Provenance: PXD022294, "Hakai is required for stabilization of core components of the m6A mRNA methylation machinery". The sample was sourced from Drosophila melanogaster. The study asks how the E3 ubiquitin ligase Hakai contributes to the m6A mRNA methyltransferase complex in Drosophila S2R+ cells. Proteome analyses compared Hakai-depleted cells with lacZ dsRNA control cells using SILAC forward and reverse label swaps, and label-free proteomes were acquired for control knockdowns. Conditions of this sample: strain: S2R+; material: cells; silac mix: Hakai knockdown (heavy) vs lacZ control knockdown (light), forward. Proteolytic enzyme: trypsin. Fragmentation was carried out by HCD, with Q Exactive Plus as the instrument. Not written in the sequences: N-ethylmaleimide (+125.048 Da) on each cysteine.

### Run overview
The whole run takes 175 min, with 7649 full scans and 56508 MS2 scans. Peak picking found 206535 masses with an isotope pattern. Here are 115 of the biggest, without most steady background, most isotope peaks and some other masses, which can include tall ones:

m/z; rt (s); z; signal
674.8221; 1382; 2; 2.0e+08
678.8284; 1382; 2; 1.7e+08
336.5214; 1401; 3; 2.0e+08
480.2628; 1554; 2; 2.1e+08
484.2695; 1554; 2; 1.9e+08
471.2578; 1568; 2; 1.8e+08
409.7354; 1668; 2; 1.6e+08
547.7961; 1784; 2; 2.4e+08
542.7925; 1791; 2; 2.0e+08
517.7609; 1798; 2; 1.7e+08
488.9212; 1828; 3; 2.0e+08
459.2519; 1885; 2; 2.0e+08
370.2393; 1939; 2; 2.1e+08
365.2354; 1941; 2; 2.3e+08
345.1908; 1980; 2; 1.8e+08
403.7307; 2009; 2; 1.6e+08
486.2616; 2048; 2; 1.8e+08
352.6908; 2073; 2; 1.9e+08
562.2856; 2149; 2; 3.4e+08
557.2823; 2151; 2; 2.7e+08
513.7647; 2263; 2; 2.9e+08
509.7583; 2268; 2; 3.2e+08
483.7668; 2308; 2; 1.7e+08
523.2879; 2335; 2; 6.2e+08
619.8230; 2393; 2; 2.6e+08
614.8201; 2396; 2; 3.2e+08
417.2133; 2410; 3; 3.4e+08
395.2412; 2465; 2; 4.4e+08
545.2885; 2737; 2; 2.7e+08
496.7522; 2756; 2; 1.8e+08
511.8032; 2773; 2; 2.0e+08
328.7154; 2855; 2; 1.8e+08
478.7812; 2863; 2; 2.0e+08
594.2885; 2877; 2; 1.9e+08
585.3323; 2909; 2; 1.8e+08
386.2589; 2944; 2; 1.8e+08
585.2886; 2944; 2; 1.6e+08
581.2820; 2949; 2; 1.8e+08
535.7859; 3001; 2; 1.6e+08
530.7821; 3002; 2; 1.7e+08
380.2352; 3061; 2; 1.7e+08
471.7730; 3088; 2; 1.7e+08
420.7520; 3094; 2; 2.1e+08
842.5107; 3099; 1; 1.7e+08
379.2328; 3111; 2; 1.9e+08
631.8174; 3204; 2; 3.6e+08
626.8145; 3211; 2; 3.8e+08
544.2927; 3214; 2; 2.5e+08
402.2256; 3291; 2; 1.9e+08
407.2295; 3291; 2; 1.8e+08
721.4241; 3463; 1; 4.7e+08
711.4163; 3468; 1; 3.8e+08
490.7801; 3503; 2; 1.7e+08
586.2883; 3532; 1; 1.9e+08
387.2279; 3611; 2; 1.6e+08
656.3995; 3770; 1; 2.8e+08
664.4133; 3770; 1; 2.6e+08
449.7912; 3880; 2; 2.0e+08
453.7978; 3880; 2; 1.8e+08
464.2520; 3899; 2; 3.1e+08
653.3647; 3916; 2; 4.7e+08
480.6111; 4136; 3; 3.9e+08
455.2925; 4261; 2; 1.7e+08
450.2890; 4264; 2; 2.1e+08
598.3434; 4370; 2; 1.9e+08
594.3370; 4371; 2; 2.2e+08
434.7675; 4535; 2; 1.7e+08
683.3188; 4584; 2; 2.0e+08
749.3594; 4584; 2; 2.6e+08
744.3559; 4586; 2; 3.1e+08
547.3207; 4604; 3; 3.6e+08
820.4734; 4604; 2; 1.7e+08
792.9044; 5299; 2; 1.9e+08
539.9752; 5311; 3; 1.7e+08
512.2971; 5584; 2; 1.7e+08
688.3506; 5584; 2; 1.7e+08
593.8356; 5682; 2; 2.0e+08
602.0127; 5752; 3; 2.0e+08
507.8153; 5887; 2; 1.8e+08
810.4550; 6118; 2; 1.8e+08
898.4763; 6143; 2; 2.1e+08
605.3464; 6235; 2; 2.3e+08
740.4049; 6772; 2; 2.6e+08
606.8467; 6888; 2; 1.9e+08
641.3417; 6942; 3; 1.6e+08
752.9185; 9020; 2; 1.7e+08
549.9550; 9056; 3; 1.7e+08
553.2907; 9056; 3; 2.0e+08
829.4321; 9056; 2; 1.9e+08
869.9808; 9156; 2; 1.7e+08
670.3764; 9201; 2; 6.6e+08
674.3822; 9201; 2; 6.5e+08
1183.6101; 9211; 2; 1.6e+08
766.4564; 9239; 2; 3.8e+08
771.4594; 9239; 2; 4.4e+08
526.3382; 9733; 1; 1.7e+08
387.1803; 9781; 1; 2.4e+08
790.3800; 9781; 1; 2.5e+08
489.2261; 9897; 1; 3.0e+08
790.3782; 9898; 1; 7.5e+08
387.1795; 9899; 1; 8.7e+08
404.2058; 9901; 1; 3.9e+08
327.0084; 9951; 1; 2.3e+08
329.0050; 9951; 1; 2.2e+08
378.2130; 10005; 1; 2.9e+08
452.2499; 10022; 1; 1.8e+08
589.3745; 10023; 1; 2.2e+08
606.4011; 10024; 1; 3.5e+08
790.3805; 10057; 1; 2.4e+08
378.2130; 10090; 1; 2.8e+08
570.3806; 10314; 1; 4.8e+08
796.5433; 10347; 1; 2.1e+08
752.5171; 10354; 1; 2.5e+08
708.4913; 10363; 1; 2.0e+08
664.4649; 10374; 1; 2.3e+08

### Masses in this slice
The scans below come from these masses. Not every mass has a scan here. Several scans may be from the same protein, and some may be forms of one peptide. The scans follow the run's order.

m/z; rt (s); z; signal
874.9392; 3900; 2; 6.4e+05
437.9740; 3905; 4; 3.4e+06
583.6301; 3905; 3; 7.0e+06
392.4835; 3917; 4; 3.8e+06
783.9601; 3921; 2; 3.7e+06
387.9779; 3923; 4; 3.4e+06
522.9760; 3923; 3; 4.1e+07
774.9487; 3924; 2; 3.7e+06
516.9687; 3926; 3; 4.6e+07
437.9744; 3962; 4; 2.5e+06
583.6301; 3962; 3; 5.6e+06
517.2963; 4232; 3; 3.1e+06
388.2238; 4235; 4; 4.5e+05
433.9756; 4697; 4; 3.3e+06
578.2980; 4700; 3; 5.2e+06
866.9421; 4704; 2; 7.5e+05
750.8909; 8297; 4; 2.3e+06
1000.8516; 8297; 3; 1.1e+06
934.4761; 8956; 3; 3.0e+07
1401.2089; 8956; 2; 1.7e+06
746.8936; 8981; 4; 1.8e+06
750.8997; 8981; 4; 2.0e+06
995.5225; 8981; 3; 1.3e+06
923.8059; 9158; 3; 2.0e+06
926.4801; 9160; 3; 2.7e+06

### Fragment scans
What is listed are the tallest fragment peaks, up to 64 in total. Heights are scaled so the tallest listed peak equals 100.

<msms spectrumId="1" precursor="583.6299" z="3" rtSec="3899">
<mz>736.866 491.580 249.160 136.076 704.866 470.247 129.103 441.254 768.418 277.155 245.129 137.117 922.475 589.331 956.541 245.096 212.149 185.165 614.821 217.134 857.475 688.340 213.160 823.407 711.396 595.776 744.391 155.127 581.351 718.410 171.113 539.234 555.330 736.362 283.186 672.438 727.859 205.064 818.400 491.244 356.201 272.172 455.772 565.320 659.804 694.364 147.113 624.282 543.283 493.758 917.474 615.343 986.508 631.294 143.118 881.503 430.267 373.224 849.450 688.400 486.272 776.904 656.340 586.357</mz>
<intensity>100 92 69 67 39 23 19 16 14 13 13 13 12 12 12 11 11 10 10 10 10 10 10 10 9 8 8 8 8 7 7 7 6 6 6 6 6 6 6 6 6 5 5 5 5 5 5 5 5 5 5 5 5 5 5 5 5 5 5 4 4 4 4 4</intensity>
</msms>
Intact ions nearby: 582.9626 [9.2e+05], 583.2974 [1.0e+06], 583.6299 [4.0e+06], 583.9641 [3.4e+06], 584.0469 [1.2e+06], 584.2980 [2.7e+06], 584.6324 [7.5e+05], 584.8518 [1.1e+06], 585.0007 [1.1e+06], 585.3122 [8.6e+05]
Labelled peaks: y13(2+) 736.866; y13(3+) 491.580; a2 249.160; imm(Y) 136.076; y13-64(2+) 704.866; b2 277.155; y1-18 137.117; int(PM[Oxidation]) 245.096; y2 212.149; y11(2+) 614.821; y12(2+) 688.340; y1 155.127; y6 581.351; y7 718.410; y3 283.186; y13-18(2+) 727.859; y14(2+) 818.400; b3-18 356.201; int(PM[Oxidation]IEH) 624.282; y9(2+) 493.758; y9 986.508; y8 849.450; y12-64(2+) 656.340
Top hit: LYPM[Oxidation]IEHMHANLAGK[Label:13C(6)15N(2)] 99%
Source protein: Polyadenylate-binding protein (pAbp, P21187)

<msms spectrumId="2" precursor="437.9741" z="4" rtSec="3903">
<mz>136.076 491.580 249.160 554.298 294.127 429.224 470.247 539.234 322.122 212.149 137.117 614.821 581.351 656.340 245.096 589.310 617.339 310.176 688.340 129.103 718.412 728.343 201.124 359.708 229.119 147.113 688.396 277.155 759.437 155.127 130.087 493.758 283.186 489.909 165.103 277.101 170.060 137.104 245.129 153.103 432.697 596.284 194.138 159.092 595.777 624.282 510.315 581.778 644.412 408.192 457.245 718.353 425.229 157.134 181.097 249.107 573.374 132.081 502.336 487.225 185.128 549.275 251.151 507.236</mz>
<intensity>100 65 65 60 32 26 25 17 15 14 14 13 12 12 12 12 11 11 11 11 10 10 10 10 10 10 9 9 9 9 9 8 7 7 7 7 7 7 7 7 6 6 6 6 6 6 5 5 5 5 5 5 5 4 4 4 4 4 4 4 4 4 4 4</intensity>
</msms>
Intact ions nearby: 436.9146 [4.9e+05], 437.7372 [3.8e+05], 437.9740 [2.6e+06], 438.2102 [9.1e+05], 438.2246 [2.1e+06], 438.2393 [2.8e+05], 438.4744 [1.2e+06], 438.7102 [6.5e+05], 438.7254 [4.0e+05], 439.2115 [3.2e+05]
Same neutral mass as scan 1, in a different charge state and at about the same time. Shared peaks include scan 1's y2, y3, y6, y7, y9(2+), y11(2+), y12(2+) and y13(3+).
Labelled peaks: imm(Y) 136.076; y13(3+) 491.580; a2 249.160; y2 212.149; y1-18 137.117; y11(2+) 614.821; y6 581.351; y12-64(2+) 656.340; int(PM[Oxidation]) 245.096; y12(2+) 688.340; y7 718.412; y7(2+) 359.708; b2 277.155; y1 155.127; y9(2+) 493.758; y3 283.186; y2-18 194.138; int(PM[Oxidation]IEH) 624.282; y5 510.315; b4-64 457.245; y8(2+) 425.229; int(LA-28) 157.134; int(PM[Oxidation]IE) 487.225; int(LA) 185.128; y10-18(2+) 549.275; b8-18(2+) 507.236
Top hit: LYPM[Oxidation]IEHMHANLAGK[Label:13C(6)15N(2)] 99%
Source protein: Polyadenylate-binding protein (pAbp, P21187)

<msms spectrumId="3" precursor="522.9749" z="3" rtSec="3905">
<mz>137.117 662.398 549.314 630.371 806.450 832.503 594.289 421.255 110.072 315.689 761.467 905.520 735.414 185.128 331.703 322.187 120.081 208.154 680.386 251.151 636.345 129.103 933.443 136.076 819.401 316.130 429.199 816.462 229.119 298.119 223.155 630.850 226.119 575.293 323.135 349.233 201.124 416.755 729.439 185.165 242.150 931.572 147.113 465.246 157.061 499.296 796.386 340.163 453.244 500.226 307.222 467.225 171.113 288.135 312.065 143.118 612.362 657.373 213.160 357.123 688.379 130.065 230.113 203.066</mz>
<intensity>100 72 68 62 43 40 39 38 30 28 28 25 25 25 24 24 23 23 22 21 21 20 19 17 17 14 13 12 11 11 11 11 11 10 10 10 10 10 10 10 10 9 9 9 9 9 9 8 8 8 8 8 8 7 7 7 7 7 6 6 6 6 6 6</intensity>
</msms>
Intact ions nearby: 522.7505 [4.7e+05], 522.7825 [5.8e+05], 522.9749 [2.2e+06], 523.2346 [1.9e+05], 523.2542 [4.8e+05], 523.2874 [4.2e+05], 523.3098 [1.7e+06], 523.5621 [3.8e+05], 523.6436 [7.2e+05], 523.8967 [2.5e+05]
Labelled peaks: y5 662.398; y4 549.314; b8 806.450; y7 832.503; y3 421.255; imm(H) 110.072; y6 761.467; b9 905.520; b7 735.414; y1 185.128; y5(2+) 331.703; y2 322.187; b2 208.154; y12(2+) 680.386; b6 636.345; int(VEEA) 429.199; int(VE) 229.119; y11(2+) 630.850; int(VE-28) 201.124; y7(2+) 416.755; int(VL-28) 185.165; int(LQ) 242.150; y8 931.572; y13(3+) 499.296; b3 307.222; int(AV) 171.113; int(AV-28) 143.118; int(VL) 213.160
Top hit: AK[Label:13C(6)15N(2)]VEEAVAVLQVHR[Label:13C(6)15N(4)] 99%
Source protein: Polyadenylate-binding protein (pAbp, P21187)

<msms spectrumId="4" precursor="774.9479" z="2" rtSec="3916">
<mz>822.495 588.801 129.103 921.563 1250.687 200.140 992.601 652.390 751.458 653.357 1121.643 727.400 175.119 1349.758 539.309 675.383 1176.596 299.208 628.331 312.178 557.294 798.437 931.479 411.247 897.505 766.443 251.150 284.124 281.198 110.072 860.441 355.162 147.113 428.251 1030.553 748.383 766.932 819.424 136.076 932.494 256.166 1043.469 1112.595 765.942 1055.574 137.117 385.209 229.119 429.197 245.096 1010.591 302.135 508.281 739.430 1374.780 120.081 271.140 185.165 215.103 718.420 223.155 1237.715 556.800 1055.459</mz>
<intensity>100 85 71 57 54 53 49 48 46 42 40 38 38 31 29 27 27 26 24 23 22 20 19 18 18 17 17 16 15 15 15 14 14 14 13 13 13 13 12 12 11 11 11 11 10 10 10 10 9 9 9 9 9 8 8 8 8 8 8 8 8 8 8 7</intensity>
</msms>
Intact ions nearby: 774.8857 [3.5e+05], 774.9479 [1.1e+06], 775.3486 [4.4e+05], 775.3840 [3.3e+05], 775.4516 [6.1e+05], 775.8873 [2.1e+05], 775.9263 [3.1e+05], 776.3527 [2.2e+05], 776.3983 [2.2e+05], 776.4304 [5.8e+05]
Labelled peaks: y7 822.495; y8 921.563; y11 1250.687; b2 200.140; y9 992.601; y5 652.390; y6 751.458; y10 1121.643; b7 727.400; y1 175.119; y12 1349.758; y4 539.309; y12(2+) 675.383; b3 299.208; b6 628.331; y2 312.178; b5 557.294; b8 798.437; y3 411.247; b9 897.505; precursor-18(2+) iso1 766.443; b3-18 281.198; imm(H) 110.072; b4 428.251; precursor-18(2+) 765.942; int(VE) 229.119; int(VEEA) 429.197; b10 1010.591; y13(2+) 739.430; b13 1374.780; b12 1237.715
Top hit: AKVEEAVAVLQVHR 99%
Source protein: Polyadenylate-binding protein (pAbp, P21187)

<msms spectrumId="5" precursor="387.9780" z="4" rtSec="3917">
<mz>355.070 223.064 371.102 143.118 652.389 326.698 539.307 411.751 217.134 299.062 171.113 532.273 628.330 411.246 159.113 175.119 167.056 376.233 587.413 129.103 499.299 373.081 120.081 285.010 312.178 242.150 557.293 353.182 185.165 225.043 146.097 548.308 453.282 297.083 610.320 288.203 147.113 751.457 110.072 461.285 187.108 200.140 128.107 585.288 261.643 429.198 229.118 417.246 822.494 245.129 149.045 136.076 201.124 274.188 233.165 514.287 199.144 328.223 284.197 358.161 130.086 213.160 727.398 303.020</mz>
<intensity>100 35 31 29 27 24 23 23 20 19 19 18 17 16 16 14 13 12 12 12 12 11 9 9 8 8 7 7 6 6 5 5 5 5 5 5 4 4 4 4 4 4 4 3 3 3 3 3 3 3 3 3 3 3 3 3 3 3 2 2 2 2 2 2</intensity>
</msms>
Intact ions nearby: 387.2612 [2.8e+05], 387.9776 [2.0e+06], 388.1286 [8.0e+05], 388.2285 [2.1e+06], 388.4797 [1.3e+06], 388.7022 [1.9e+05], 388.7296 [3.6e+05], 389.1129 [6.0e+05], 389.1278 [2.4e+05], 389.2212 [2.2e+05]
Same neutral mass as scan 4, at another charge and at about the same time. The peaks in common include that scan's b7, y1, y2, y3, y4, y5, y6 and y7.
Labelled peaks: y5 652.389; y5(2+) 326.698; y4 539.307; y7(2+) 411.751; b6 628.330; y3 411.246; y1 175.119; y6(2+) 376.233; y2 312.178; int(AVA) 242.150; b5 557.293; b6-18 610.320; y6 751.457; imm(H) 110.072; y8(2+) 461.285; b2 200.140; y4-17(2+) 261.643; int(VEEA) 429.198; y7 822.494; int(AVL) 284.197; int(VEE) 358.161; b7 727.398
Top hit: AKVEEAVAVLQVHR 99%
Source protein: Polyadenylate-binding protein (pAbp, P21187)

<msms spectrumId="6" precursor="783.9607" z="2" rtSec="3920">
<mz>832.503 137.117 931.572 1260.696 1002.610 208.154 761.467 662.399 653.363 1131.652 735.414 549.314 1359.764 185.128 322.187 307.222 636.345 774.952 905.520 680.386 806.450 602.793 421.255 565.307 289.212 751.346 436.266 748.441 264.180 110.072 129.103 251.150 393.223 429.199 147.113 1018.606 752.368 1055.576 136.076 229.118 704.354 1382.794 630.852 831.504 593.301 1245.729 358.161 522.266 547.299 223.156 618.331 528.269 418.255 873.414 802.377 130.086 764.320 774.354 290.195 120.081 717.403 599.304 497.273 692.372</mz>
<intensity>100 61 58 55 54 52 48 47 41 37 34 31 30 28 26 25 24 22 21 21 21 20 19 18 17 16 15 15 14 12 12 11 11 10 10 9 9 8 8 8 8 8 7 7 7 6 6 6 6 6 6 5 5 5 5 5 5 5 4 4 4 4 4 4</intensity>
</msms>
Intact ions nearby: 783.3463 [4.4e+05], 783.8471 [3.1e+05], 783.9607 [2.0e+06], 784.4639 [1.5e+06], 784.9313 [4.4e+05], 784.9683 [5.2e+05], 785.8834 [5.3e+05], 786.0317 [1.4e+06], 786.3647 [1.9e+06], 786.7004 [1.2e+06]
Same neutral mass as scan 3, in a different charge state and at about the same time. Recurring here: scan 3's y3, y4, y5, y6, y7, y8, y11(2+) and y12(2+).
Labelled peaks: y7 832.503; y8 931.572; y11 1260.696; y9 1002.610; b2 208.154; y6 761.467; y5 662.399; y10 1131.652; b7 735.414; y4 549.314; y12 1359.764; y1 185.128; y2 322.187; b3 307.222; b6 636.345; precursor-18(2+) 774.952; b9 905.520; y12(2+) 680.386; b8 806.450; y3 421.255; b5 565.307; b3-18 289.212; b4 436.266; y13(2+) 748.441; imm(H) 110.072; int(VEEA) 429.199; b10 1018.606; int(VE) 229.118; b13 1382.794; y11(2+) 630.852; b12 1245.729; int(VEE) 358.161; b5-18 547.299; b6-18 618.331; b4-18 418.255; b3-17 290.195; b7-18 717.403
Top hit: AK[Label:13C(6)15N(2)]VEEAVAVLQVHR[Label:13C(6)15N(4)] 99%
Source protein: Polyadenylate-binding protein (pAbp, P21187)

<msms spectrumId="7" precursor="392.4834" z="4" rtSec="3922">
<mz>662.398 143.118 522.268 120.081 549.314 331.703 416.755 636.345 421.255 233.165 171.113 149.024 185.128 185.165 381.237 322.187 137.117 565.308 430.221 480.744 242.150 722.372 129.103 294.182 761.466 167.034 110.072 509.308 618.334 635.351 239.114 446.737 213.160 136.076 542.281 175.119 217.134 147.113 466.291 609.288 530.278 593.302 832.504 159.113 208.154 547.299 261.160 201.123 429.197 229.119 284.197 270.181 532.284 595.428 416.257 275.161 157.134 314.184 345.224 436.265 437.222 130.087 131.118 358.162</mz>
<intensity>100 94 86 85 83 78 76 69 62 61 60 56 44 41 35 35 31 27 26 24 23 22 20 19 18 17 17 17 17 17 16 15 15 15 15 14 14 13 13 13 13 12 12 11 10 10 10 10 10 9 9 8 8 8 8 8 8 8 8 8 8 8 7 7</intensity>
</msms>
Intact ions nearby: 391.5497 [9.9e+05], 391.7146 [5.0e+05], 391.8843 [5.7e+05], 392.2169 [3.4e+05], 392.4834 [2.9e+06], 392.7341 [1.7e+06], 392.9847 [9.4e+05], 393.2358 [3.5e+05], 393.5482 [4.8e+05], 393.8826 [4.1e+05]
The same neutral mass as scan 3, at another charge and at about the same time. The peaks in common include scan 3's y2, y3, y4, y5, y5(2+), y6, y7 and y7(2+).
Labelled peaks: y5 662.398; int(AV-28) 143.118; y4 549.314; y5(2+) 331.703; y7(2+) 416.755; b6 636.345; y3 421.255; int(AV) 171.113; y1 185.128; int(VL-28) 185.165; y6(2+) 381.237; y2 322.187; b5 565.308; int(LQ) 242.150; y6 761.466; imm(H) 110.072; b6-18 618.334; int(VL) 213.160; y8(2+) 466.291; y7 832.504; b2 208.154; b5-18 547.299; int(VE-28) 201.123; int(VEEA) 429.197; int(VE) 229.119; int(AVL) 284.197; int(VAV) 270.181; y4-17 532.284; y4(2+) 275.161; b4 436.265; int(VEE) 358.162
Top hit: AK[Label:13C(6)15N(2)]VEEAVAVLQVHR[Label:13C(6)15N(4)] 99%
Source protein: Polyadenylate-binding protein (pAbp, P21187)

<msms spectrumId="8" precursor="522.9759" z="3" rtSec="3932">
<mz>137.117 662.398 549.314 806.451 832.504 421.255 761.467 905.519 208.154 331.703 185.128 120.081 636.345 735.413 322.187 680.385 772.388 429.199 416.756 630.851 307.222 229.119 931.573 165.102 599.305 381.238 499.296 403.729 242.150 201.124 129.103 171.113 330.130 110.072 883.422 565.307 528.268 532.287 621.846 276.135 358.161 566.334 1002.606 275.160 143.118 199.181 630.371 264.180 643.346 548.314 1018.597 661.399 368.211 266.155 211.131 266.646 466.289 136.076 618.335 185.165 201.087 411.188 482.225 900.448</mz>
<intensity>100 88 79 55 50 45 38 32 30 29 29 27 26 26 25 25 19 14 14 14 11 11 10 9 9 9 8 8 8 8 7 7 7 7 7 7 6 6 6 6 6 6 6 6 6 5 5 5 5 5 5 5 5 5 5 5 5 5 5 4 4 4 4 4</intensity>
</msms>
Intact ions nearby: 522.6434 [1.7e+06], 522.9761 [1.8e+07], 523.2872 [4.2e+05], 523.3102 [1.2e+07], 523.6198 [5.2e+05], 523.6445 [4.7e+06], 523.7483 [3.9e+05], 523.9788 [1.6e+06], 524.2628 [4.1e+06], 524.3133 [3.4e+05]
Same neutral mass as scan 6, at another charge and at about the same time. Recurring here: scan 6's y4, y5, y6, y7, y8, y9, y11(2+) and y12(2+).
Labelled peaks: y5 662.398; y4 549.314; b8 806.451; y7 832.504; y3 421.255; y6 761.467; b9 905.519; b2 208.154; y5(2+) 331.703; y1 185.128; b6 636.345; b7 735.413; y2 322.187; y12(2+) 680.385; int(VEEA) 429.199; y7(2+) 416.756; y11(2+) 630.851; b3 307.222; int(VE) 229.119; y8 931.573; y6(2+) 381.238; y13(3+) 499.296; b8(2+) 403.729; int(LQ) 242.150; int(VE-28) 201.124; int(AV) 171.113; int(EEA) 330.130; imm(H) 110.072; b5 565.307; y4-17 532.287; y11-18(2+) 621.846; int(VEE) 358.161; y10(2+) 566.334; y9 1002.606; y4(2+) 275.160; int(AV-28) 143.118; b10 1018.597; b7(2+) 368.211; y3(2+) 211.131; y4-17(2+) 266.646; y8(2+) 466.289; b6-18 618.335; int(EA) 201.087
Top hit: AK[Label:13C(6)15N(2)]VEEAVAVLQVHR[Label:13C(6)15N(4)] 99%
Source protein: Polyadenylate-binding protein (pAbp, P21187)

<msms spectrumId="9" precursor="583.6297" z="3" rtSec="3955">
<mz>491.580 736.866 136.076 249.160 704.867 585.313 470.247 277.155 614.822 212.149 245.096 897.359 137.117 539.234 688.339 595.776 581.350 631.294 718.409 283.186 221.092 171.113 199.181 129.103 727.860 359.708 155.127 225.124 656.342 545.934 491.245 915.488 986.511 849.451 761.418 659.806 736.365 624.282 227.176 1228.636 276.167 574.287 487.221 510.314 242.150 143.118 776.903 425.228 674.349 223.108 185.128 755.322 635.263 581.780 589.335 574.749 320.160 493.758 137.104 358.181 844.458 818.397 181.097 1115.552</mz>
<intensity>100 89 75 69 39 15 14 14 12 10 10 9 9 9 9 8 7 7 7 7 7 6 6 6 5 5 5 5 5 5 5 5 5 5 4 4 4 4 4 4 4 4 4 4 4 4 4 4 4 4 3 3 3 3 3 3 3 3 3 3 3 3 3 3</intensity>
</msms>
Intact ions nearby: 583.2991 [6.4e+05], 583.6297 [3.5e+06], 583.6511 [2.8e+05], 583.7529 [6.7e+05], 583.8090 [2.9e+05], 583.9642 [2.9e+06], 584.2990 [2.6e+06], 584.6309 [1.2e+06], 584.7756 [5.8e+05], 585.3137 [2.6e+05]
Same neutral mass as scan 2, in a different charge state. Shared peaks include scan 2's y6, y7, y7(2+), y8(2+), y9(2+), y11(2+), y12(2+) and y13(3+).
Labelled peaks: y13(3+) 491.580; y13(2+) 736.866; imm(Y) 136.076; a2 249.160; y13-64(2+) 704.867; b2 277.155; y11(2+) 614.822; y2 212.149; int(PM[Oxidation]) 245.096; y1-18 137.117; y12(2+) 688.339; y6 581.350; y7 718.409; y3 283.186; y13-18(2+) 727.860; y7(2+) 359.708; y1 155.127; y12-64(2+) 656.342; y14(3+) 545.934; y9 986.511; y8 849.451; int(PM[Oxidation]IEH) 624.282; y11 1228.636; int(PM[Oxidation]IE) 487.221; y5 510.314; int(LAG) 242.150; y8(2+) 425.228; int(LA) 185.128; int(PM[Oxidation]IEHM) 755.322; y9(2+) 493.758; int(PM[Oxidation]I) 358.181; y14(2+) 818.397; y10 1115.552
Top hit: LYPM[Oxidation]IEHMHANLAGK[Label:13C(6)15N(2)] 99%
Source protein: Polyadenylate-binding protein (pAbp, P21187)

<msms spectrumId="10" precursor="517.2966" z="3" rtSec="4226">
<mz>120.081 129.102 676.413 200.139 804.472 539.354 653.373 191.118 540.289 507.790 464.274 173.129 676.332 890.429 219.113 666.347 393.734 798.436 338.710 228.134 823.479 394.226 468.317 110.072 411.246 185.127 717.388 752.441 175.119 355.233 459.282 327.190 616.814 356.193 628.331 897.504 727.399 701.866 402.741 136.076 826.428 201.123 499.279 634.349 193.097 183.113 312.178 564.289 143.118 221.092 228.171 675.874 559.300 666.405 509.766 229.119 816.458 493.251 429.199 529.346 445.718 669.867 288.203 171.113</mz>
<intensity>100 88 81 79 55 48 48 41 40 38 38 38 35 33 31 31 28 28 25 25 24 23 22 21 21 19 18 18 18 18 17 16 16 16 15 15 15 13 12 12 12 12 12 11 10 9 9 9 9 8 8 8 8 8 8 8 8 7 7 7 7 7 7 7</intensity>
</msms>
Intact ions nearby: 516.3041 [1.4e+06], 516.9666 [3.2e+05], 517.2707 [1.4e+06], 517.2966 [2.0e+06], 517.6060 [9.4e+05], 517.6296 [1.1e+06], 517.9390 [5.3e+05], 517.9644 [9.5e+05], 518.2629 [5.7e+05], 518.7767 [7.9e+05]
Relative to scan 5, the neutral mass is about 0.99 Da heavier. Recurring here: that scan's b2, b6, b7, y1, y2 and y3. Moved by the same mass, divided by the ion's charge: that scan's y4 to 540.289, y5 to 653.373, y5(2+) to 327.190, y6 to 752.441, y7 to 823.479.
Labelled peaks: b2 200.139; y5 653.373; y4 540.289; b8 798.436; y7 823.479; imm(H) 110.072; y3 411.246; y6 752.441; y1 175.119; y5(2+) 327.190; b6 628.331; b9 897.504; b7 727.399; b2-17 183.113; y2 312.178; y12(2+) 675.874; int(VEEA) 429.199
Top hit: AKVEEAVAVLQ[Deamidated]VHR 99%
Source protein: Polyadenylate-binding protein (pAbp, P21187)

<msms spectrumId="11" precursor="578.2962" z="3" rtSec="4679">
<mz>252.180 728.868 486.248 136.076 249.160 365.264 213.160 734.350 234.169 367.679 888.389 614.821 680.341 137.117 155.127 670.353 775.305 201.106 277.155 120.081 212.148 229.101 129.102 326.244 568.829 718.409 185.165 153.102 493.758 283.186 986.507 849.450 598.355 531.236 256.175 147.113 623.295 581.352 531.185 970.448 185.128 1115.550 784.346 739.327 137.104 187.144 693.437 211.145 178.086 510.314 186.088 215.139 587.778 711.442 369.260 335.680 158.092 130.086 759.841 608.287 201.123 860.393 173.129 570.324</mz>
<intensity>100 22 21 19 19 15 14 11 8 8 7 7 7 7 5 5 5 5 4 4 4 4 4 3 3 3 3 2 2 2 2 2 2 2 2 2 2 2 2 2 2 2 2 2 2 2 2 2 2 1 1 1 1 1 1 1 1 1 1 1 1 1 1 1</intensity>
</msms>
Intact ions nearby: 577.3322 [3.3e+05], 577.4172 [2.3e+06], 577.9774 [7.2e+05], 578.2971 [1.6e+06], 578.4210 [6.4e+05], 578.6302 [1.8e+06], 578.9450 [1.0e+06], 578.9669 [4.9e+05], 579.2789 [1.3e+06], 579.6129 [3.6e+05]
Compared with scan 9, this peptide measures about 16.00 Da lighter. The peaks in common include that scan's y5, y6, y7, y8, y9, y9(2+), y10 and y11(2+). Shifted by that mass, divided by the ion's charge: that scan's y12(2+) to 680.341, y13(2+) to 728.868, y13(3+) to 486.248.
Labelled peaks: y13(2+) 728.868; y13(3+) 486.248; imm(Y) 136.076; a2 249.160; y11(2+) 614.821; y12(2+) 680.341; y1-18 137.117; y1 155.127; b2 277.155; y2 212.148; y7 718.409; y9(2+) 493.758; y3 283.186; y9 986.507; y8 849.450; y6 581.352; y10 1115.550; int(PMIEHM) 739.327; y5 510.314; int(PMIEH) 608.287
Top hit: LYPMIEHMHANLAGK[Label:13C(6)15N(2)] 99%
Source protein: Polyadenylate-binding protein (pAbp, P21187)

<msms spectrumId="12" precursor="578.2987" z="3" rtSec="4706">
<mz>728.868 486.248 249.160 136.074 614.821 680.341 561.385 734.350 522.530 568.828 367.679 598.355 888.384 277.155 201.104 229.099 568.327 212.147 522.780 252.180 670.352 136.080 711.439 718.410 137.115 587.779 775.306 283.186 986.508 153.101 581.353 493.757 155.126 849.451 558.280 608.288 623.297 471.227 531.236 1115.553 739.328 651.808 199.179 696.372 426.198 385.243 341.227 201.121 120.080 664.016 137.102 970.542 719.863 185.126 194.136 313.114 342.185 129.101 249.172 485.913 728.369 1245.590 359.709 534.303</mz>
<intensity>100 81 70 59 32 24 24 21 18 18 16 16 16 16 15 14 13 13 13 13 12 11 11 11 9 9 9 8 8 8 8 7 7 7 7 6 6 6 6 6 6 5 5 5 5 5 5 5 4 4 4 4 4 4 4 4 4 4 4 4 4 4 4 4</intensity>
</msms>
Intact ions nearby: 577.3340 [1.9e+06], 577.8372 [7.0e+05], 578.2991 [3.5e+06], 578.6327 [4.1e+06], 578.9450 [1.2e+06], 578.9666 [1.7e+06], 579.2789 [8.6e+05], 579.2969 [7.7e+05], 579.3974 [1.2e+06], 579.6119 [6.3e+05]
Same precursor as scan 11 and at about the same time. The peaks in common include scan 11's y8, y9, y9(2+), y10, y11(2+), y12(2+), y13(2+) and y13(3+).
Labelled peaks: y13(2+) 728.868; y13(3+) 486.248; a2 249.160; imm(Y) 136.074; y11(2+) 614.821; y12(2+) 680.341; b2 277.155; int(PM-28) 201.104; int(PM) 229.099; y2 212.147; y7 718.410; y1-18 137.115; y3 283.186; y9 986.508; y6 581.353; y9(2+) 493.757; y1 155.126; y8 849.451; y10(2+) 558.280; int(PMIEH) 608.288; int(PMIE) 471.227; y10 1115.553; int(PMIEHM) 739.328; y13-18(2+) 719.863; y2-18 194.136; int(PMI) 342.185; y7(2+) 359.709
Top hit: LYPMIEHMHANLAGK[Label:13C(6)15N(2)] 99%
Source protein: Polyadenylate-binding protein (pAbp, P21187)

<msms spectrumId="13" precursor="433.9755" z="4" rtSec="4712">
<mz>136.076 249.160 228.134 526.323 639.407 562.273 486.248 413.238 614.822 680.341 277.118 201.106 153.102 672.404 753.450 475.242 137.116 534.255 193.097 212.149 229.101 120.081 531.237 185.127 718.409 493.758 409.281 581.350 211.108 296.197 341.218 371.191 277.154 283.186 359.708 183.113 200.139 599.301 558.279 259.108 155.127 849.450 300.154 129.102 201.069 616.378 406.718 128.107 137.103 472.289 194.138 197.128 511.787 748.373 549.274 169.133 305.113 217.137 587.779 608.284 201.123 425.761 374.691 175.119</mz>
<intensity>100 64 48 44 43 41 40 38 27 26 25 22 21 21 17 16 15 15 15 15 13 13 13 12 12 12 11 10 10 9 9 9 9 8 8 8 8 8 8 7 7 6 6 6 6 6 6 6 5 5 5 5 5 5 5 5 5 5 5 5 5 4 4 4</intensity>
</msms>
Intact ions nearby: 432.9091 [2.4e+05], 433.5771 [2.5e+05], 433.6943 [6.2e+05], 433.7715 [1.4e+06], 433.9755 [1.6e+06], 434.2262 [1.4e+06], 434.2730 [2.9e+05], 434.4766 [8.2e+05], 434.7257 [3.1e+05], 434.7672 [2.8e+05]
The same neutral mass as scan 12, in a different charge state and at about the same time. The peaks in common include scan 12's y7, y7(2+), y8, y9(2+), y10(2+), y11(2+), y12(2+) and y13(3+).
Labelled peaks: imm(Y) 136.076; a2 249.160; y13(3+) 486.248; y11(2+) 614.822; y12(2+) 680.341; y1-18 137.116; y2 212.149; y7 718.409; y9(2+) 493.758; y6 581.350; b2 277.154; y3 283.186; y7(2+) 359.708; y10(2+) 558.279; y1 155.127; y8 849.450; y2-18 194.138; y10-18(2+) 549.274; int(PMIEH) 608.284
Top hit: LYPMIEHMHANLAGK[Label:13C(6)15N(2)] 99%
Source protein: Polyadenylate-binding protein (pAbp, P21187)

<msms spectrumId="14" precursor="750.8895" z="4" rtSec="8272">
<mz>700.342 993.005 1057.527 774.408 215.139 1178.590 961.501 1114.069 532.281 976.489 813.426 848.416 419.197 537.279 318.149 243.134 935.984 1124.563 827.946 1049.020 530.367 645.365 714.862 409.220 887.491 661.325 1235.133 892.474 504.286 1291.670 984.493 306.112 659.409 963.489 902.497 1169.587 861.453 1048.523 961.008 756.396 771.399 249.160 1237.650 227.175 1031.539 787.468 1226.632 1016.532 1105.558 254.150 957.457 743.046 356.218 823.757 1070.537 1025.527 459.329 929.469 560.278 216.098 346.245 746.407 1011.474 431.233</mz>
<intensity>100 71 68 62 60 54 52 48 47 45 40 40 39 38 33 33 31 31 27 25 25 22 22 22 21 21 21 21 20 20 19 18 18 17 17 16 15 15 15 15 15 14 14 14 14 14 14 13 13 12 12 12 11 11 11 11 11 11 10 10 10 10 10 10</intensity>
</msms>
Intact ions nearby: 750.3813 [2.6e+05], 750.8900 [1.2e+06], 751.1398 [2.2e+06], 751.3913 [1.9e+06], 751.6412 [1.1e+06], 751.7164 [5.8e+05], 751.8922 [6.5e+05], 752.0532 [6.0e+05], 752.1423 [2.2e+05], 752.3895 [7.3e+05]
Labelled peaks: y17(2+) 993.005; y18(2+) 1057.527; b7 774.408; b2 215.139; y20(2+) 1178.590; y19(2+) 1114.069; b5 532.281; b17-18(2+) 976.489; b4 419.197; int(GM[Oxidation]L) 318.149; int(LE) 243.134; y16(2+) 935.984; y14(2+) 827.946; y18-17(2+) 1049.020; y5 530.367; b6 645.365; y12(2+) 714.862; b8 887.491; y21(2+) 1235.133; y15(2+) 892.474; a5 504.286; y17-17(2+) 984.493; int(TGM[Oxidation]) 306.112; y6 659.409; y8 902.497; y20-18(2+) 1169.587; y22(3+) 861.453; y18-18(2+) 1048.523; y17-64(2+) 961.008; b7-18 756.396; y13(2+) 771.399; int(LL) 227.175; y9 1031.539; y7 787.468; b9 1016.532; y19-17(2+) 1105.558; b3-18 254.150; y19(3+) 743.046; int(LLE) 356.218; y21(3+) 823.757; y18-64(2+) 1025.527; y4 459.329; y24(3+) 929.469; y3 346.245; int(GM[Oxidation]LL) 431.233
Top hit: ITGM[Oxidation]LLEIENSELLHM[Oxidation]IEDQEALKAK 99%
Source protein: Polyadenylate-binding protein (pAbp, P21187)

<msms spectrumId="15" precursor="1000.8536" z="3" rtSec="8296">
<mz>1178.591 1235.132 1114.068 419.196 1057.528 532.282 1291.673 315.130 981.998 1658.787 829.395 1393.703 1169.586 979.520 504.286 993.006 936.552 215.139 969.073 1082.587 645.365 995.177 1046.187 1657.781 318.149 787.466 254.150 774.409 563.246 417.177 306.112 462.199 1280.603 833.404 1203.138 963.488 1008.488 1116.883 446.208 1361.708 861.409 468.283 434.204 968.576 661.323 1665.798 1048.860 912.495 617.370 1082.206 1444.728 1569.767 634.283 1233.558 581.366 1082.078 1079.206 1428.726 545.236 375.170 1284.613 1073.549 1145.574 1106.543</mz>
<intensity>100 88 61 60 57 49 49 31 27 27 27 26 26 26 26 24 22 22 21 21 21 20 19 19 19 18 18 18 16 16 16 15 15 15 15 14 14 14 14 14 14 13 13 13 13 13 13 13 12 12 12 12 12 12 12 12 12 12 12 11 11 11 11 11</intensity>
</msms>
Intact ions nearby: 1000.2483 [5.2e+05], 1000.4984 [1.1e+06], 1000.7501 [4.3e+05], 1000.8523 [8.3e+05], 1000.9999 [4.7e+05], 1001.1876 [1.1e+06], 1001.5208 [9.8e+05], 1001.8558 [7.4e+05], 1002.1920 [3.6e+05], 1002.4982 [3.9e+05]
Same neutral mass as scan 14, in a different charge state and at about the same time. Shared peaks include that scan's b6, b7, y7, y17(2+), y18(2+), y19(2+), y20(2+) and y21(2+).
Labelled peaks: y20(2+) 1178.591; y21(2+) 1235.132; y19(2+) 1114.068; b4 419.196; y18(2+) 1057.528; b5 532.282; y24(2+) 1393.703; y20-18(2+) 1169.586; precursor-64(3+) 979.520; a5 504.286; y17(2+) 993.006; b2 215.139; b6 645.365; precursor-17(3+) 995.177; int(GM[Oxidation]L) 318.149; y7 787.466; b3-18 254.150; b7 774.409; int(TGM[Oxidation]) 306.112; y21-64(2+) 1203.138; y24-64(2+) 1361.708; b5-64 468.283; a6 617.370; b6-64 581.366; y12 1428.726
Top hit: ITGM[Oxidation]LLEIENSELLHM[Oxidation]IEDQEALKAK 90%
Source protein: Polyadenylate-binding protein (pAbp, P21187)

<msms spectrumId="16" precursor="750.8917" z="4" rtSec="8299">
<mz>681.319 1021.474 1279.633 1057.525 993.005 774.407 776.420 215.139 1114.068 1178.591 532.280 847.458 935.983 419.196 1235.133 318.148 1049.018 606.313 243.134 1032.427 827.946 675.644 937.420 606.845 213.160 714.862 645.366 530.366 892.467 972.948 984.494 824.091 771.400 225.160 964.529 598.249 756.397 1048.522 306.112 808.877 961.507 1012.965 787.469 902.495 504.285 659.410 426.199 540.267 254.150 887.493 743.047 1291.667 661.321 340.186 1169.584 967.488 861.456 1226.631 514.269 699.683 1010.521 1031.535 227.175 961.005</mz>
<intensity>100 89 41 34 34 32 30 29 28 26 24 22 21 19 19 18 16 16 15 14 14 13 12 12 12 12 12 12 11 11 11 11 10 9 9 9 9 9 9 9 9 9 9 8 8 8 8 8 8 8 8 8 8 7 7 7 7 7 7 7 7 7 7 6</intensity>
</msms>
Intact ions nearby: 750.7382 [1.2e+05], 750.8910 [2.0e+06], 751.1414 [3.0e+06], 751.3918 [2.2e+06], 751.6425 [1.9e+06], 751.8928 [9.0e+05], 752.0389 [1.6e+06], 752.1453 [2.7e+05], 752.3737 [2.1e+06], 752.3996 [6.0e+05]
Same neutral mass as scan 15, at another charge and at about the same time. Recurring here: that scan's b6, b7, y7, y17(2+), y18(2+), y19(2+), y20(2+) and y21(2+).
Labelled peaks: y18(2+) 1057.525; y17(2+) 993.005; b7 774.407; b2 215.139; y19(2+) 1114.068; y20(2+) 1178.591; b5 532.280; y16(2+) 935.983; b4 419.196; y21(2+) 1235.133; int(GM[Oxidation]L) 318.148; y18-17(2+) 1049.018; int(LE) 243.134; y14(2+) 827.946; y12(2+) 714.862; b6 645.366; y5 530.366; y15(2+) 892.467; y17-17(2+) 984.494; y13(2+) 771.400; b7-18 756.397; y18-18(2+) 1048.522; int(TGM[Oxidation]) 306.112; y17-64(2+) iso1 961.507; y7 787.469; y8 902.495; a5 504.285; y6 659.410; b3-18 254.150; b8 887.493; y19(3+) 743.047; y11 1291.667; y20-18(2+) 1169.584; y22(3+) 861.456; b5-18 514.269; y9 1031.535; int(LL) 227.175; y17-64(2+) 961.005
Top hit: ITGM[Oxidation]LLEIENSELLHM[Oxidation]IEDQEALKAK 99%
Source protein: Polyadenylate-binding protein (pAbp, P21187)

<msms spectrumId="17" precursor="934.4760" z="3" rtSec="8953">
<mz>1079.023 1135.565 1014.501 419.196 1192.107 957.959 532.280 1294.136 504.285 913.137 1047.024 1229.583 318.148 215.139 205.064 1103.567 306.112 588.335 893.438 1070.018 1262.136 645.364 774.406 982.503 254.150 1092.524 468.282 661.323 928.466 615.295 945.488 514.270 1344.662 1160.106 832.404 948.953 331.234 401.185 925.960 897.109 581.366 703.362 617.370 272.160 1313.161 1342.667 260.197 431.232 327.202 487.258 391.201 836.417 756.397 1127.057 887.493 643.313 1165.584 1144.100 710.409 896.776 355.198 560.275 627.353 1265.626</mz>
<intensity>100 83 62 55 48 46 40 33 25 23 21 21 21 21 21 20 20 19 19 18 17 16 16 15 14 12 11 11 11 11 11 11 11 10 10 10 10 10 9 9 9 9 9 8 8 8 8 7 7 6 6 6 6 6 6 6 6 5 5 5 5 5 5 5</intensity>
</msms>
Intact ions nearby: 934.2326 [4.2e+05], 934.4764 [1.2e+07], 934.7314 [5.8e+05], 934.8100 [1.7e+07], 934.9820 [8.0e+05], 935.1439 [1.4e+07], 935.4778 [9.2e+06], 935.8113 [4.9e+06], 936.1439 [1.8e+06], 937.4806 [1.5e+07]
Relative to scan 14, this peptide measures about 199.12 Da lighter. Recurring here: that scan's b2, b4, b5, b6, b7 and b8. Shifted by that mass, divided by the ion's charge: that scan's y7 to 588.335 (y5 here), y8 to 703.362 (y6 here), y9 to 832.404 (y7 here), y12(2+) to 615.295 (y10(2+) here), y16(2+) to 836.417 (y14(2+) here).
Labelled peaks: y18(2+) 1079.023; y19(2+) 1135.565; y17(2+) 1014.501; b4 419.196; y20(2+) 1192.107; y16(2+) 957.959; b5 532.280; y22(2+) 1294.136; a5 504.285; precursor-64(3+) 913.137; y18-64(2+) 1047.024; y10 1229.583; int(GM[Oxidation]L) 318.148; b2 215.139; int(GM[Oxidation]) 205.064; y19-64(2+) 1103.567; int(TGM[Oxidation]) 306.112; y5 588.335; y15(2+) 893.438; y18-18(2+) 1070.018; y22-64(2+) 1262.136; b6 645.364; b7 774.406; y17-64(2+) 982.503; b3-18 254.150; y9 1092.524; b5-64 468.282; precursor-18(3+) 928.466; y10(2+) 615.295; y8 945.488; b5-18 514.270; y23(2+) 1344.662; y20-64(2+) 1160.106; y7 832.404; y16-18(2+) 948.953; y3 331.234; b4-18 401.185; y16-64(2+) 925.960; y23(3+) iso1 897.109; b6-64 581.366; y6 703.362; a6 617.370; b3 272.160; y11 1342.667; y2 260.197; int(GM[Oxidation]LL) 431.232; a4 391.201; y14(2+) 836.417; b7-18 756.397; y19-17(2+) 1127.057; b8 887.493; y10-64 1165.584; b7-64 710.409; y23(3+) 896.776; b4-64 355.198; b6-18 627.353; y21(2+) 1265.626
Top hit: ITGM[Oxidation]LLEIENSELLHM[Oxidation]IEDQEALK 99%
Source protein: Polyadenylate-binding protein (pAbp, P21187)

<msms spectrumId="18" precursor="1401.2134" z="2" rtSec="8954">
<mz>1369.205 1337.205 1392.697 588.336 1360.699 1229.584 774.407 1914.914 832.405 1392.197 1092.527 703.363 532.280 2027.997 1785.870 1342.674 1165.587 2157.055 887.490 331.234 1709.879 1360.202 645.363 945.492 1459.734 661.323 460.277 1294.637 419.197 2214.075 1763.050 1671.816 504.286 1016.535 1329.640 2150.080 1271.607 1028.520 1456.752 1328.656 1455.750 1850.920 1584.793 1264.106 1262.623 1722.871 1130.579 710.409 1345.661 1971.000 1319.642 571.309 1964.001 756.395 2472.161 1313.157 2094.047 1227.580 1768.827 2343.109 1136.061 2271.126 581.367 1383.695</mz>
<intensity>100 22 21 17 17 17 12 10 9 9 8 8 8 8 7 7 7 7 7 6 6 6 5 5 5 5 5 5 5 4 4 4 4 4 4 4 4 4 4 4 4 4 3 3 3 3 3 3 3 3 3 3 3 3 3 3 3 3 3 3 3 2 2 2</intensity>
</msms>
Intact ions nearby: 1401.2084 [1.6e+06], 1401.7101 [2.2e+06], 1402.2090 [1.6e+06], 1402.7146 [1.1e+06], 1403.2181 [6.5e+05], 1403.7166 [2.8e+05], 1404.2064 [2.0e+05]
The same neutral mass as scan 17, in a different charge state and at about the same time. Shared peaks include scan 17's y3, y5, y6, y7, y8, y9, y10 and y11.
Labelled peaks: precursor-64(2+) 1369.205; precursor-17(2+) 1392.697; y5 588.336; y10 1229.584; b7 774.407; y16 1914.914; y7 832.405; precursor-18(2+) 1392.197; y9 1092.527; y6 703.363; b5 532.280; y17 2027.997; y15 1785.870; y11 1342.674; y10-64 1165.587; y18 2157.055; b8 887.490; y3 331.234; b15 1709.879; b6 645.363; y8 945.492; b13 1459.734; y4 460.277; b4 419.197; b19 2214.075; y14 1671.816; a5 504.286; b9 1016.535; b19-64 2150.080; b22(2+) 1271.607; y9-64 1028.520; y12 iso1 1456.752; y12 1455.750; y16-64 1850.920; y13 1584.793; b10 1130.579; b7-64 710.409; b23-17(2+) 1319.642; y5-17 571.309; y17-64 1964.001; b7-18 756.395; b21-17(2+) 1227.580; b6-64 581.367
Top hit: ITGM[Oxidation]LLEIENSELLHM[Oxidation]IEDQEALK 90%
Source protein: Polyadenylate-binding protein (pAbp, P21187)

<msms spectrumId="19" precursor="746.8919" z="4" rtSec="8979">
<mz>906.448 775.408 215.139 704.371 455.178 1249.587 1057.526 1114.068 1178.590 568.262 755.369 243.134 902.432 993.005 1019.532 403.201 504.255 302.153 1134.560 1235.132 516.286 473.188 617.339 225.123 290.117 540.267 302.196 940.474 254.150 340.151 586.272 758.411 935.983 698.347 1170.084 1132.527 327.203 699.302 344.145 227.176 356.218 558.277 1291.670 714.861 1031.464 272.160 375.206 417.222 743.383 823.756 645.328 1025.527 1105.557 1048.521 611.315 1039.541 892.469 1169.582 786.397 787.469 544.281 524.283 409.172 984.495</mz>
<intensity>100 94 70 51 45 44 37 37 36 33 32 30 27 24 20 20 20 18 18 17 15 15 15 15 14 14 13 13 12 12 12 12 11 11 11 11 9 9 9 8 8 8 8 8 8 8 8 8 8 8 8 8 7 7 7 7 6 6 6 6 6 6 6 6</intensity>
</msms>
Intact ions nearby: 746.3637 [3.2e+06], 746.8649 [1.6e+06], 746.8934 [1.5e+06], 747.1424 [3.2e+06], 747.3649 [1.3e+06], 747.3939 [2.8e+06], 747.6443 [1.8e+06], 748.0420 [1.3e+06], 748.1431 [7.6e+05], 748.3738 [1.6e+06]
Against scan 14, the neutral mass is about 15.99 Da lighter. The peaks in common include scan 14's y15(2+), y16(2+), y17(2+), y18(2+), y19(2+), y20(2+), y21(2+) and y21(3+). Shifted by that mass: scan 14's b4 to 403.201, b5 to 516.286, b7 to 758.411.
Labelled peaks: b2 215.139; y18(2+) 1057.526; y19(2+) 1114.068; y20(2+) 1178.590; y17(2+) 993.005; b4 403.201; int(GML) 302.153; y21(2+) 1235.132; b5 516.286; int(TGM) 290.117; b3-18 254.150; b7 758.411; y16(2+) 935.983; y20-17(2+) 1170.084; int(LLE) 356.218; y12(2+) 714.861; b3 272.160; a4 375.206; y21(3+) 823.756; y18-64(2+) 1025.527; y19-17(2+) 1105.557; y18-18(2+) 1048.521; y15(2+) 892.469; y20-18(2+) 1169.582; y7 787.469; y17-17(2+) 984.495
Top hit: ITGMLLEIENSELLHM[Oxidation]IEDQEALKAK 99%
Source protein: Polyadenylate-binding protein (pAbp, P21187)

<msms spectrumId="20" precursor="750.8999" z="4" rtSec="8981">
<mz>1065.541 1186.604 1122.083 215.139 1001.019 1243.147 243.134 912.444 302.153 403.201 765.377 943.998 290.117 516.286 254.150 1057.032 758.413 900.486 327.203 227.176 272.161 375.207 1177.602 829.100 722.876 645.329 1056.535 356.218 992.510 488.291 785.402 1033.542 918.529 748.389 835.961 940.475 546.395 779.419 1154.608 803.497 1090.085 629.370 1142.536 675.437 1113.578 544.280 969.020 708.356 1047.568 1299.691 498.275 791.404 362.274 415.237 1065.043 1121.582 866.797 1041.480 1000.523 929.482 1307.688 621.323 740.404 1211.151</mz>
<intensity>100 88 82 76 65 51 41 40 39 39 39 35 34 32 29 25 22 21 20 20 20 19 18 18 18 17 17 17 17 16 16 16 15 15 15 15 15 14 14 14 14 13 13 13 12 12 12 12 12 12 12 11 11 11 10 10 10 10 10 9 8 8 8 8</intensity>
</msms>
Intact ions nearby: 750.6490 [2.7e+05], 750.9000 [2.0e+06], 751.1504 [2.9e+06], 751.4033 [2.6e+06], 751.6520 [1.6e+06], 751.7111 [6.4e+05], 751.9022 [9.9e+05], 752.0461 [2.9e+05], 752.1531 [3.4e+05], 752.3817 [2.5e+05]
Compared with scan 19, the neutral mass is about 16.03 Da heavier. The peaks in common include scan 19's b2, b3, b4, b5 and b7. Shifted by that mass, divided by the ion's charge: scan 19's y7 to 803.497, y12(2+) to 722.876, y15(2+) to 900.486, y16(2+) to 943.998, y17(2+) to 1001.019.
Labelled peaks: y18(2+) 1065.541; y20(2+) 1186.604; y19(2+) 1122.083; b2 215.139; y17(2+) 1001.019; y21(2+) 1243.147; int(LE) 243.134; b16-17(2+) 912.444; int(GML) 302.153; b4 403.201; y16(2+) 943.998; int(TGM) 290.117; b5 516.286; b3-18 254.150; y18-17(2+) 1057.032; b7 758.413; y15(2+) 900.486; int(LL) 227.176; b3 272.161; a4 375.207; y20-18(2+) 1177.602; y21(3+) 829.100; y12(2+) 722.876; y18-18(2+) 1056.535; int(LLE) 356.218; y17-17(2+) 992.510; a5 488.291; y18-64(2+) 1033.542; y8 918.529; y19(3+) 748.389; y14(2+) 835.961; y5 546.395; y13(2+) 779.419; y20-64(2+) 1154.608; y7 803.497; y19-64(2+) 1090.085; b6 629.370; y6 675.437; y19-17(2+) 1113.578; y17-64(2+) 969.020; y9 1047.568; y22(2+) 1299.691; b5-18 498.275; y20(3+) 791.404; y3 362.274; int(GMLL) 415.237; y22(3+) 866.797; y24(3+) 929.482; y11 1307.688; b7-18 740.404; y21-64(2+) 1211.151
Top hit: ITGMLLEIENSELLHM[Oxidation]IEDQEALK[Label:13C(6)15N(2)]AK[Label:13C(6)15N(2)] 99%
Source protein: Polyadenylate-binding protein (pAbp, P21187)

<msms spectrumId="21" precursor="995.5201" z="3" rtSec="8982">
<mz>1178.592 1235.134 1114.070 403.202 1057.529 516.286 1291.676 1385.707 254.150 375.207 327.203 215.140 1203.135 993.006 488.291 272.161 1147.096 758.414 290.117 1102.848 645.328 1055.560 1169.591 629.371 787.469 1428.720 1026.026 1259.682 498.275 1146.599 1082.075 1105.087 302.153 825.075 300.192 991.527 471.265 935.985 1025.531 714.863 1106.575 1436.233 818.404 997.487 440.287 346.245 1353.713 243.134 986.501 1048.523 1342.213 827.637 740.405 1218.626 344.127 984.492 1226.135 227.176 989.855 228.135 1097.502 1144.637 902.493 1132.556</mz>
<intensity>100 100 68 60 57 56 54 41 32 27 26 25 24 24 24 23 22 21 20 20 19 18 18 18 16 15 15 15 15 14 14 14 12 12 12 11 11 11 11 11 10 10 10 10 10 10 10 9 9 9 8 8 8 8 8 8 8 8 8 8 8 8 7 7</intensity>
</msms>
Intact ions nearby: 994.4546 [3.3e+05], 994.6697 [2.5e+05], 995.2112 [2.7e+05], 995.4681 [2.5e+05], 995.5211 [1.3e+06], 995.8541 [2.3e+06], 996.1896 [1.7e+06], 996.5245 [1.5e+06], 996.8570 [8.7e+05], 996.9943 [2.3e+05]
The same neutral mass as scan 19, in a different charge state and at about the same time. The peaks in common include scan 19's y7, y12(2+), y16(2+), y17(2+), y18(2+), y19(2+), y20(2+) and y21(2+).
Labelled peaks: y20(2+) 1178.592; y21(2+) 1235.134; y19(2+) 1114.070; b4 403.202; y18(2+) 1057.529; b5 516.286; y24(2+) 1385.707; b3-18 254.150; a4 375.207; b2 215.140; y21-64(2+) 1203.135; y17(2+) 993.006; a5 488.291; b3 272.161; y20-64(2+) iso1 1147.096; b7 758.414; int(TGM) 290.117; y20-18(2+) 1169.591; b6 629.371; y7 787.469; y12 1428.720; y18-64(2+) iso1 1026.026; b5-18 498.275; y20-64(2+) 1146.599; y19-64(2+) 1082.075; int(GML) 302.153; y16(2+) 935.985; y18-64(2+) 1025.531; y12(2+) 714.863; y25(2+) 1436.233; y3 346.245; y24-64(2+) 1353.713; int(LE) 243.134; y18-18(2+) 1048.523; b7-18 740.405; y17-17(2+) 984.492; y21-18(2+) 1226.135; int(LL) 227.176; y8 902.493
Top hit: ITGMLLEIENSELLHM[Oxidation]IEDQEALKAK 99%
Source protein: Polyadenylate-binding protein (pAbp, P21187)

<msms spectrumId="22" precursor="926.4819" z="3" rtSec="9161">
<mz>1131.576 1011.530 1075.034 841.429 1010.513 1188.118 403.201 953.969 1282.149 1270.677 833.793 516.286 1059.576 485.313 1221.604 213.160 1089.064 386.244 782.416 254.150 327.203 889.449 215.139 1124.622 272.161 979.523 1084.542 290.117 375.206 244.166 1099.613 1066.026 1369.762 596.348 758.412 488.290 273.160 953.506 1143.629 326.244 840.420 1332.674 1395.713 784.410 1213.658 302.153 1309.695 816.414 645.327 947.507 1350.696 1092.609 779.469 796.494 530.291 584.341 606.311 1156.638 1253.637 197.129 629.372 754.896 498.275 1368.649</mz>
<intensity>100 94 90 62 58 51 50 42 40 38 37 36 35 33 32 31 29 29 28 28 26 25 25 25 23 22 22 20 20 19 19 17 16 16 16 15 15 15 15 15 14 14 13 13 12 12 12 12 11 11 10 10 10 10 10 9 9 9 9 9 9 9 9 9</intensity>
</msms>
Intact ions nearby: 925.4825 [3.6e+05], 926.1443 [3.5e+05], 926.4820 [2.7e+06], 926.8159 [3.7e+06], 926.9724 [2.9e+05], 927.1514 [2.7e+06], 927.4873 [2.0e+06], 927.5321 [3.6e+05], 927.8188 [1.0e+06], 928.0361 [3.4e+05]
Compared with scan 17, the neutral mass is about 23.98 Da lighter. The peaks in common include that scan's b2 and b3. Moved by the same mass, divided by the ion's charge: scan 17's y21(2+) to 1253.637, y22(2+) to 1282.149, y23(2+) to 1332.674.
Labelled peaks: y19(2+) 1131.576; y18(2+) 1075.034; y17(2+) 1010.513; y20(2+) 1188.118; b4 403.201; y16(2+) 953.969; y22(2+) 1282.149; b5 516.286; y10 1221.604; b3-18 254.150; y15(2+) 889.449; b2 215.139; b3 272.161; y9 1084.542; int(TGM) 290.117; a4 375.206; a3 244.166; y18-18(2+) 1066.026; y5 596.348; b7 758.412; a5 488.290; y8 953.506; y7 840.420; y23(2+) 1332.674; int(GML) 302.153; y21(2+) 1253.637; b2-18 197.129; b6 629.372; b5-18 498.275
Top hit: ITGMLLEIENSELLHMIEDQEALK[Label:13C(6)15N(2)] 99%
Source protein: Polyadenylate-binding protein (pAbp, P21187)

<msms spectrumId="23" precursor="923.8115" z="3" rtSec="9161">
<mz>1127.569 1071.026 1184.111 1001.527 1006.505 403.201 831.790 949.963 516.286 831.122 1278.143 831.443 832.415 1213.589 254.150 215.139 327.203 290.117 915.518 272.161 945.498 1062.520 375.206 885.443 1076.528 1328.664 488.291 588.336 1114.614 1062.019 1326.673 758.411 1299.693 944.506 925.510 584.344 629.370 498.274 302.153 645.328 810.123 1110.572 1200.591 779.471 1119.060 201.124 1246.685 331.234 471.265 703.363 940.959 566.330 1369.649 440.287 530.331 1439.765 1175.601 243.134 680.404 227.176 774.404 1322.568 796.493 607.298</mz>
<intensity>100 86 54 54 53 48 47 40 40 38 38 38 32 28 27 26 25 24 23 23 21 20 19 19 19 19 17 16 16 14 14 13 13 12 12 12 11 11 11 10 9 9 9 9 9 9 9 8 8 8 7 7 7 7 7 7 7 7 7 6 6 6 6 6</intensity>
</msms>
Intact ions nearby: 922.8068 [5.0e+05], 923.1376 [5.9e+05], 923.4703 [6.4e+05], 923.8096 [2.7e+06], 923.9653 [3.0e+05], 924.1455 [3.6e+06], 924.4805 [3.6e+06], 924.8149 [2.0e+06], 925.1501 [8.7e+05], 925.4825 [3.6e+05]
Relative to scan 22, this peptide measures about 8.01 Da lighter. Shared peaks include that scan's b2, b3, b4, b5, b6 and b7. Shifted by that mass, divided by the ion's charge: that scan's y5 to 588.336, y8 to 945.498, y9 to 1076.528, y10 to 1213.589, y15(2+) to 885.443.
Labelled peaks: y19(2+) 1127.569; y18(2+) 1071.026; y20(2+) 1184.111; y17(2+) 1006.505; b4 403.201; y16(2+) 949.963; b5 516.286; y22(2+) 1278.143; y10 1213.589; b3-18 254.150; b2 215.139; int(TGM) 290.117; b3 272.161; y8 945.498; y18-17(2+) 1062.520; a4 375.206; y15(2+) 885.443; y9 1076.528; y23(2+) 1328.664; a5 488.291; y5 588.336; y18-18(2+) 1062.019; y11 1326.673; b7 758.411; b6 629.370; b5-18 498.274; int(GML) 302.153; y19-17(2+) 1119.060; y3 331.234; y6 703.363; y16-18(2+) 940.959; y12 1439.765; y20-17(2+) 1175.601; int(LE) 243.134; int(LL) 227.176; y10(2+) 607.298
Top hit: ITGMLLEIENSELLHMIEDQEALK 99%
Source protein: Polyadenylate-binding protein (pAbp, P21187)
Apparently also in the isolation window: TVLGNVLVCGNGDVGQLGLGEDILER, charge 3, m/z 922.48; its peaks: b2 201.124; y4 530.331; b6 584.344; y6 774.404; b8 796.493; y8 944.506; y9 1001.527; y10 1114.614; y12 1299.693

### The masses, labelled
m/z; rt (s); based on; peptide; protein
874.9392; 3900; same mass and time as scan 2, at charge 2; LYPM[Oxidation]IEHMHANLAGK[Label:13C(6)15N(2)]; pAbp
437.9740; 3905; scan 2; LYPM[Oxidation]IEHMHANLAGK[Label:13C(6)15N(2)]; pAbp
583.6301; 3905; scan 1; LYPM[Oxidation]IEHMHANLAGK[Label:13C(6)15N(2)]; pAbp
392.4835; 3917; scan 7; AK[Label:13C(6)15N(2)]VEEAVAVLQVHR[Label:13C(6)15N(4)]; pAbp
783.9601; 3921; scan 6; AK[Label:13C(6)15N(2)]VEEAVAVLQVHR[Label:13C(6)15N(4)]; pAbp
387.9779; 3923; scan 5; AKVEEAVAVLQVHR; pAbp
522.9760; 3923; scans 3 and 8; AK[Label:13C(6)15N(2)]VEEAVAVLQVHR[Label:13C(6)15N(4)]; pAbp
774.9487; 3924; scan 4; AKVEEAVAVLQVHR; pAbp
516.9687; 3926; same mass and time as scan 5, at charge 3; AKVEEAVAVLQVHR; pAbp
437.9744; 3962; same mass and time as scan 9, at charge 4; LYPM[Oxidation]IEHMHANLAGK[Label:13C(6)15N(2)]; pAbp
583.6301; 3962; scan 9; LYPM[Oxidation]IEHMHANLAGK[Label:13C(6)15N(2)]; pAbp
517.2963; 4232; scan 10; AKVEEAVAVLQ[Deamidated]VHR; pAbp
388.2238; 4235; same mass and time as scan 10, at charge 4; AKVEEAVAVLQ[Deamidated]VHR; pAbp
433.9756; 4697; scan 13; LYPMIEHMHANLAGK[Label:13C(6)15N(2)]; pAbp
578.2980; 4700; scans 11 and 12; LYPMIEHMHANLAGK[Label:13C(6)15N(2)]; pAbp
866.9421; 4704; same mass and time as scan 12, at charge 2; LYPMIEHMHANLAGK[Label:13C(6)15N(2)]; pAbp
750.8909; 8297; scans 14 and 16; ITGM[Oxidation]LLEIENSELLHM[Oxidation]IEDQEALKAK; pAbp
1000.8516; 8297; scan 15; ITGM[Oxidation]LLEIENSELLHM[Oxidation]IEDQEALKAK; pAbp
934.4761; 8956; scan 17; ITGM[Oxidation]LLEIENSELLHM[Oxidation]IEDQEALK; pAbp
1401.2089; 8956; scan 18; ITGM[Oxidation]LLEIENSELLHM[Oxidation]IEDQEALK; pAbp
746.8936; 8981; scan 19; ITGMLLEIENSELLHM[Oxidation]IEDQEALKAK; pAbp
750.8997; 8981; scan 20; ITGMLLEIENSELLHM[Oxidation]IEDQEALK[Label:13C(6)15N(2)]AK[Label:13C(6)15N(2)]; pAbp
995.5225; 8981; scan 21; ITGMLLEIENSELLHM[Oxidation]IEDQEALKAK; pAbp
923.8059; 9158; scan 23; ITGMLLEIENSELLHMIEDQEALK; pAbp
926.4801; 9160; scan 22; ITGMLLEIENSELLHMIEDQEALK[Label:13C(6)15N(2)]; pAbp

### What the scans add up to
- Scans 1, 2, 3, 4, 5, 6, 7, 8, 9, 10, 11, 12, 13, 14, 15, 16, 17, 18, 19, 20, 21, 22 and 23: 4 peptides of Polyadenylate-binding protein (pAbp, P21187). These scans cover residues 576-628 of its 634 residues.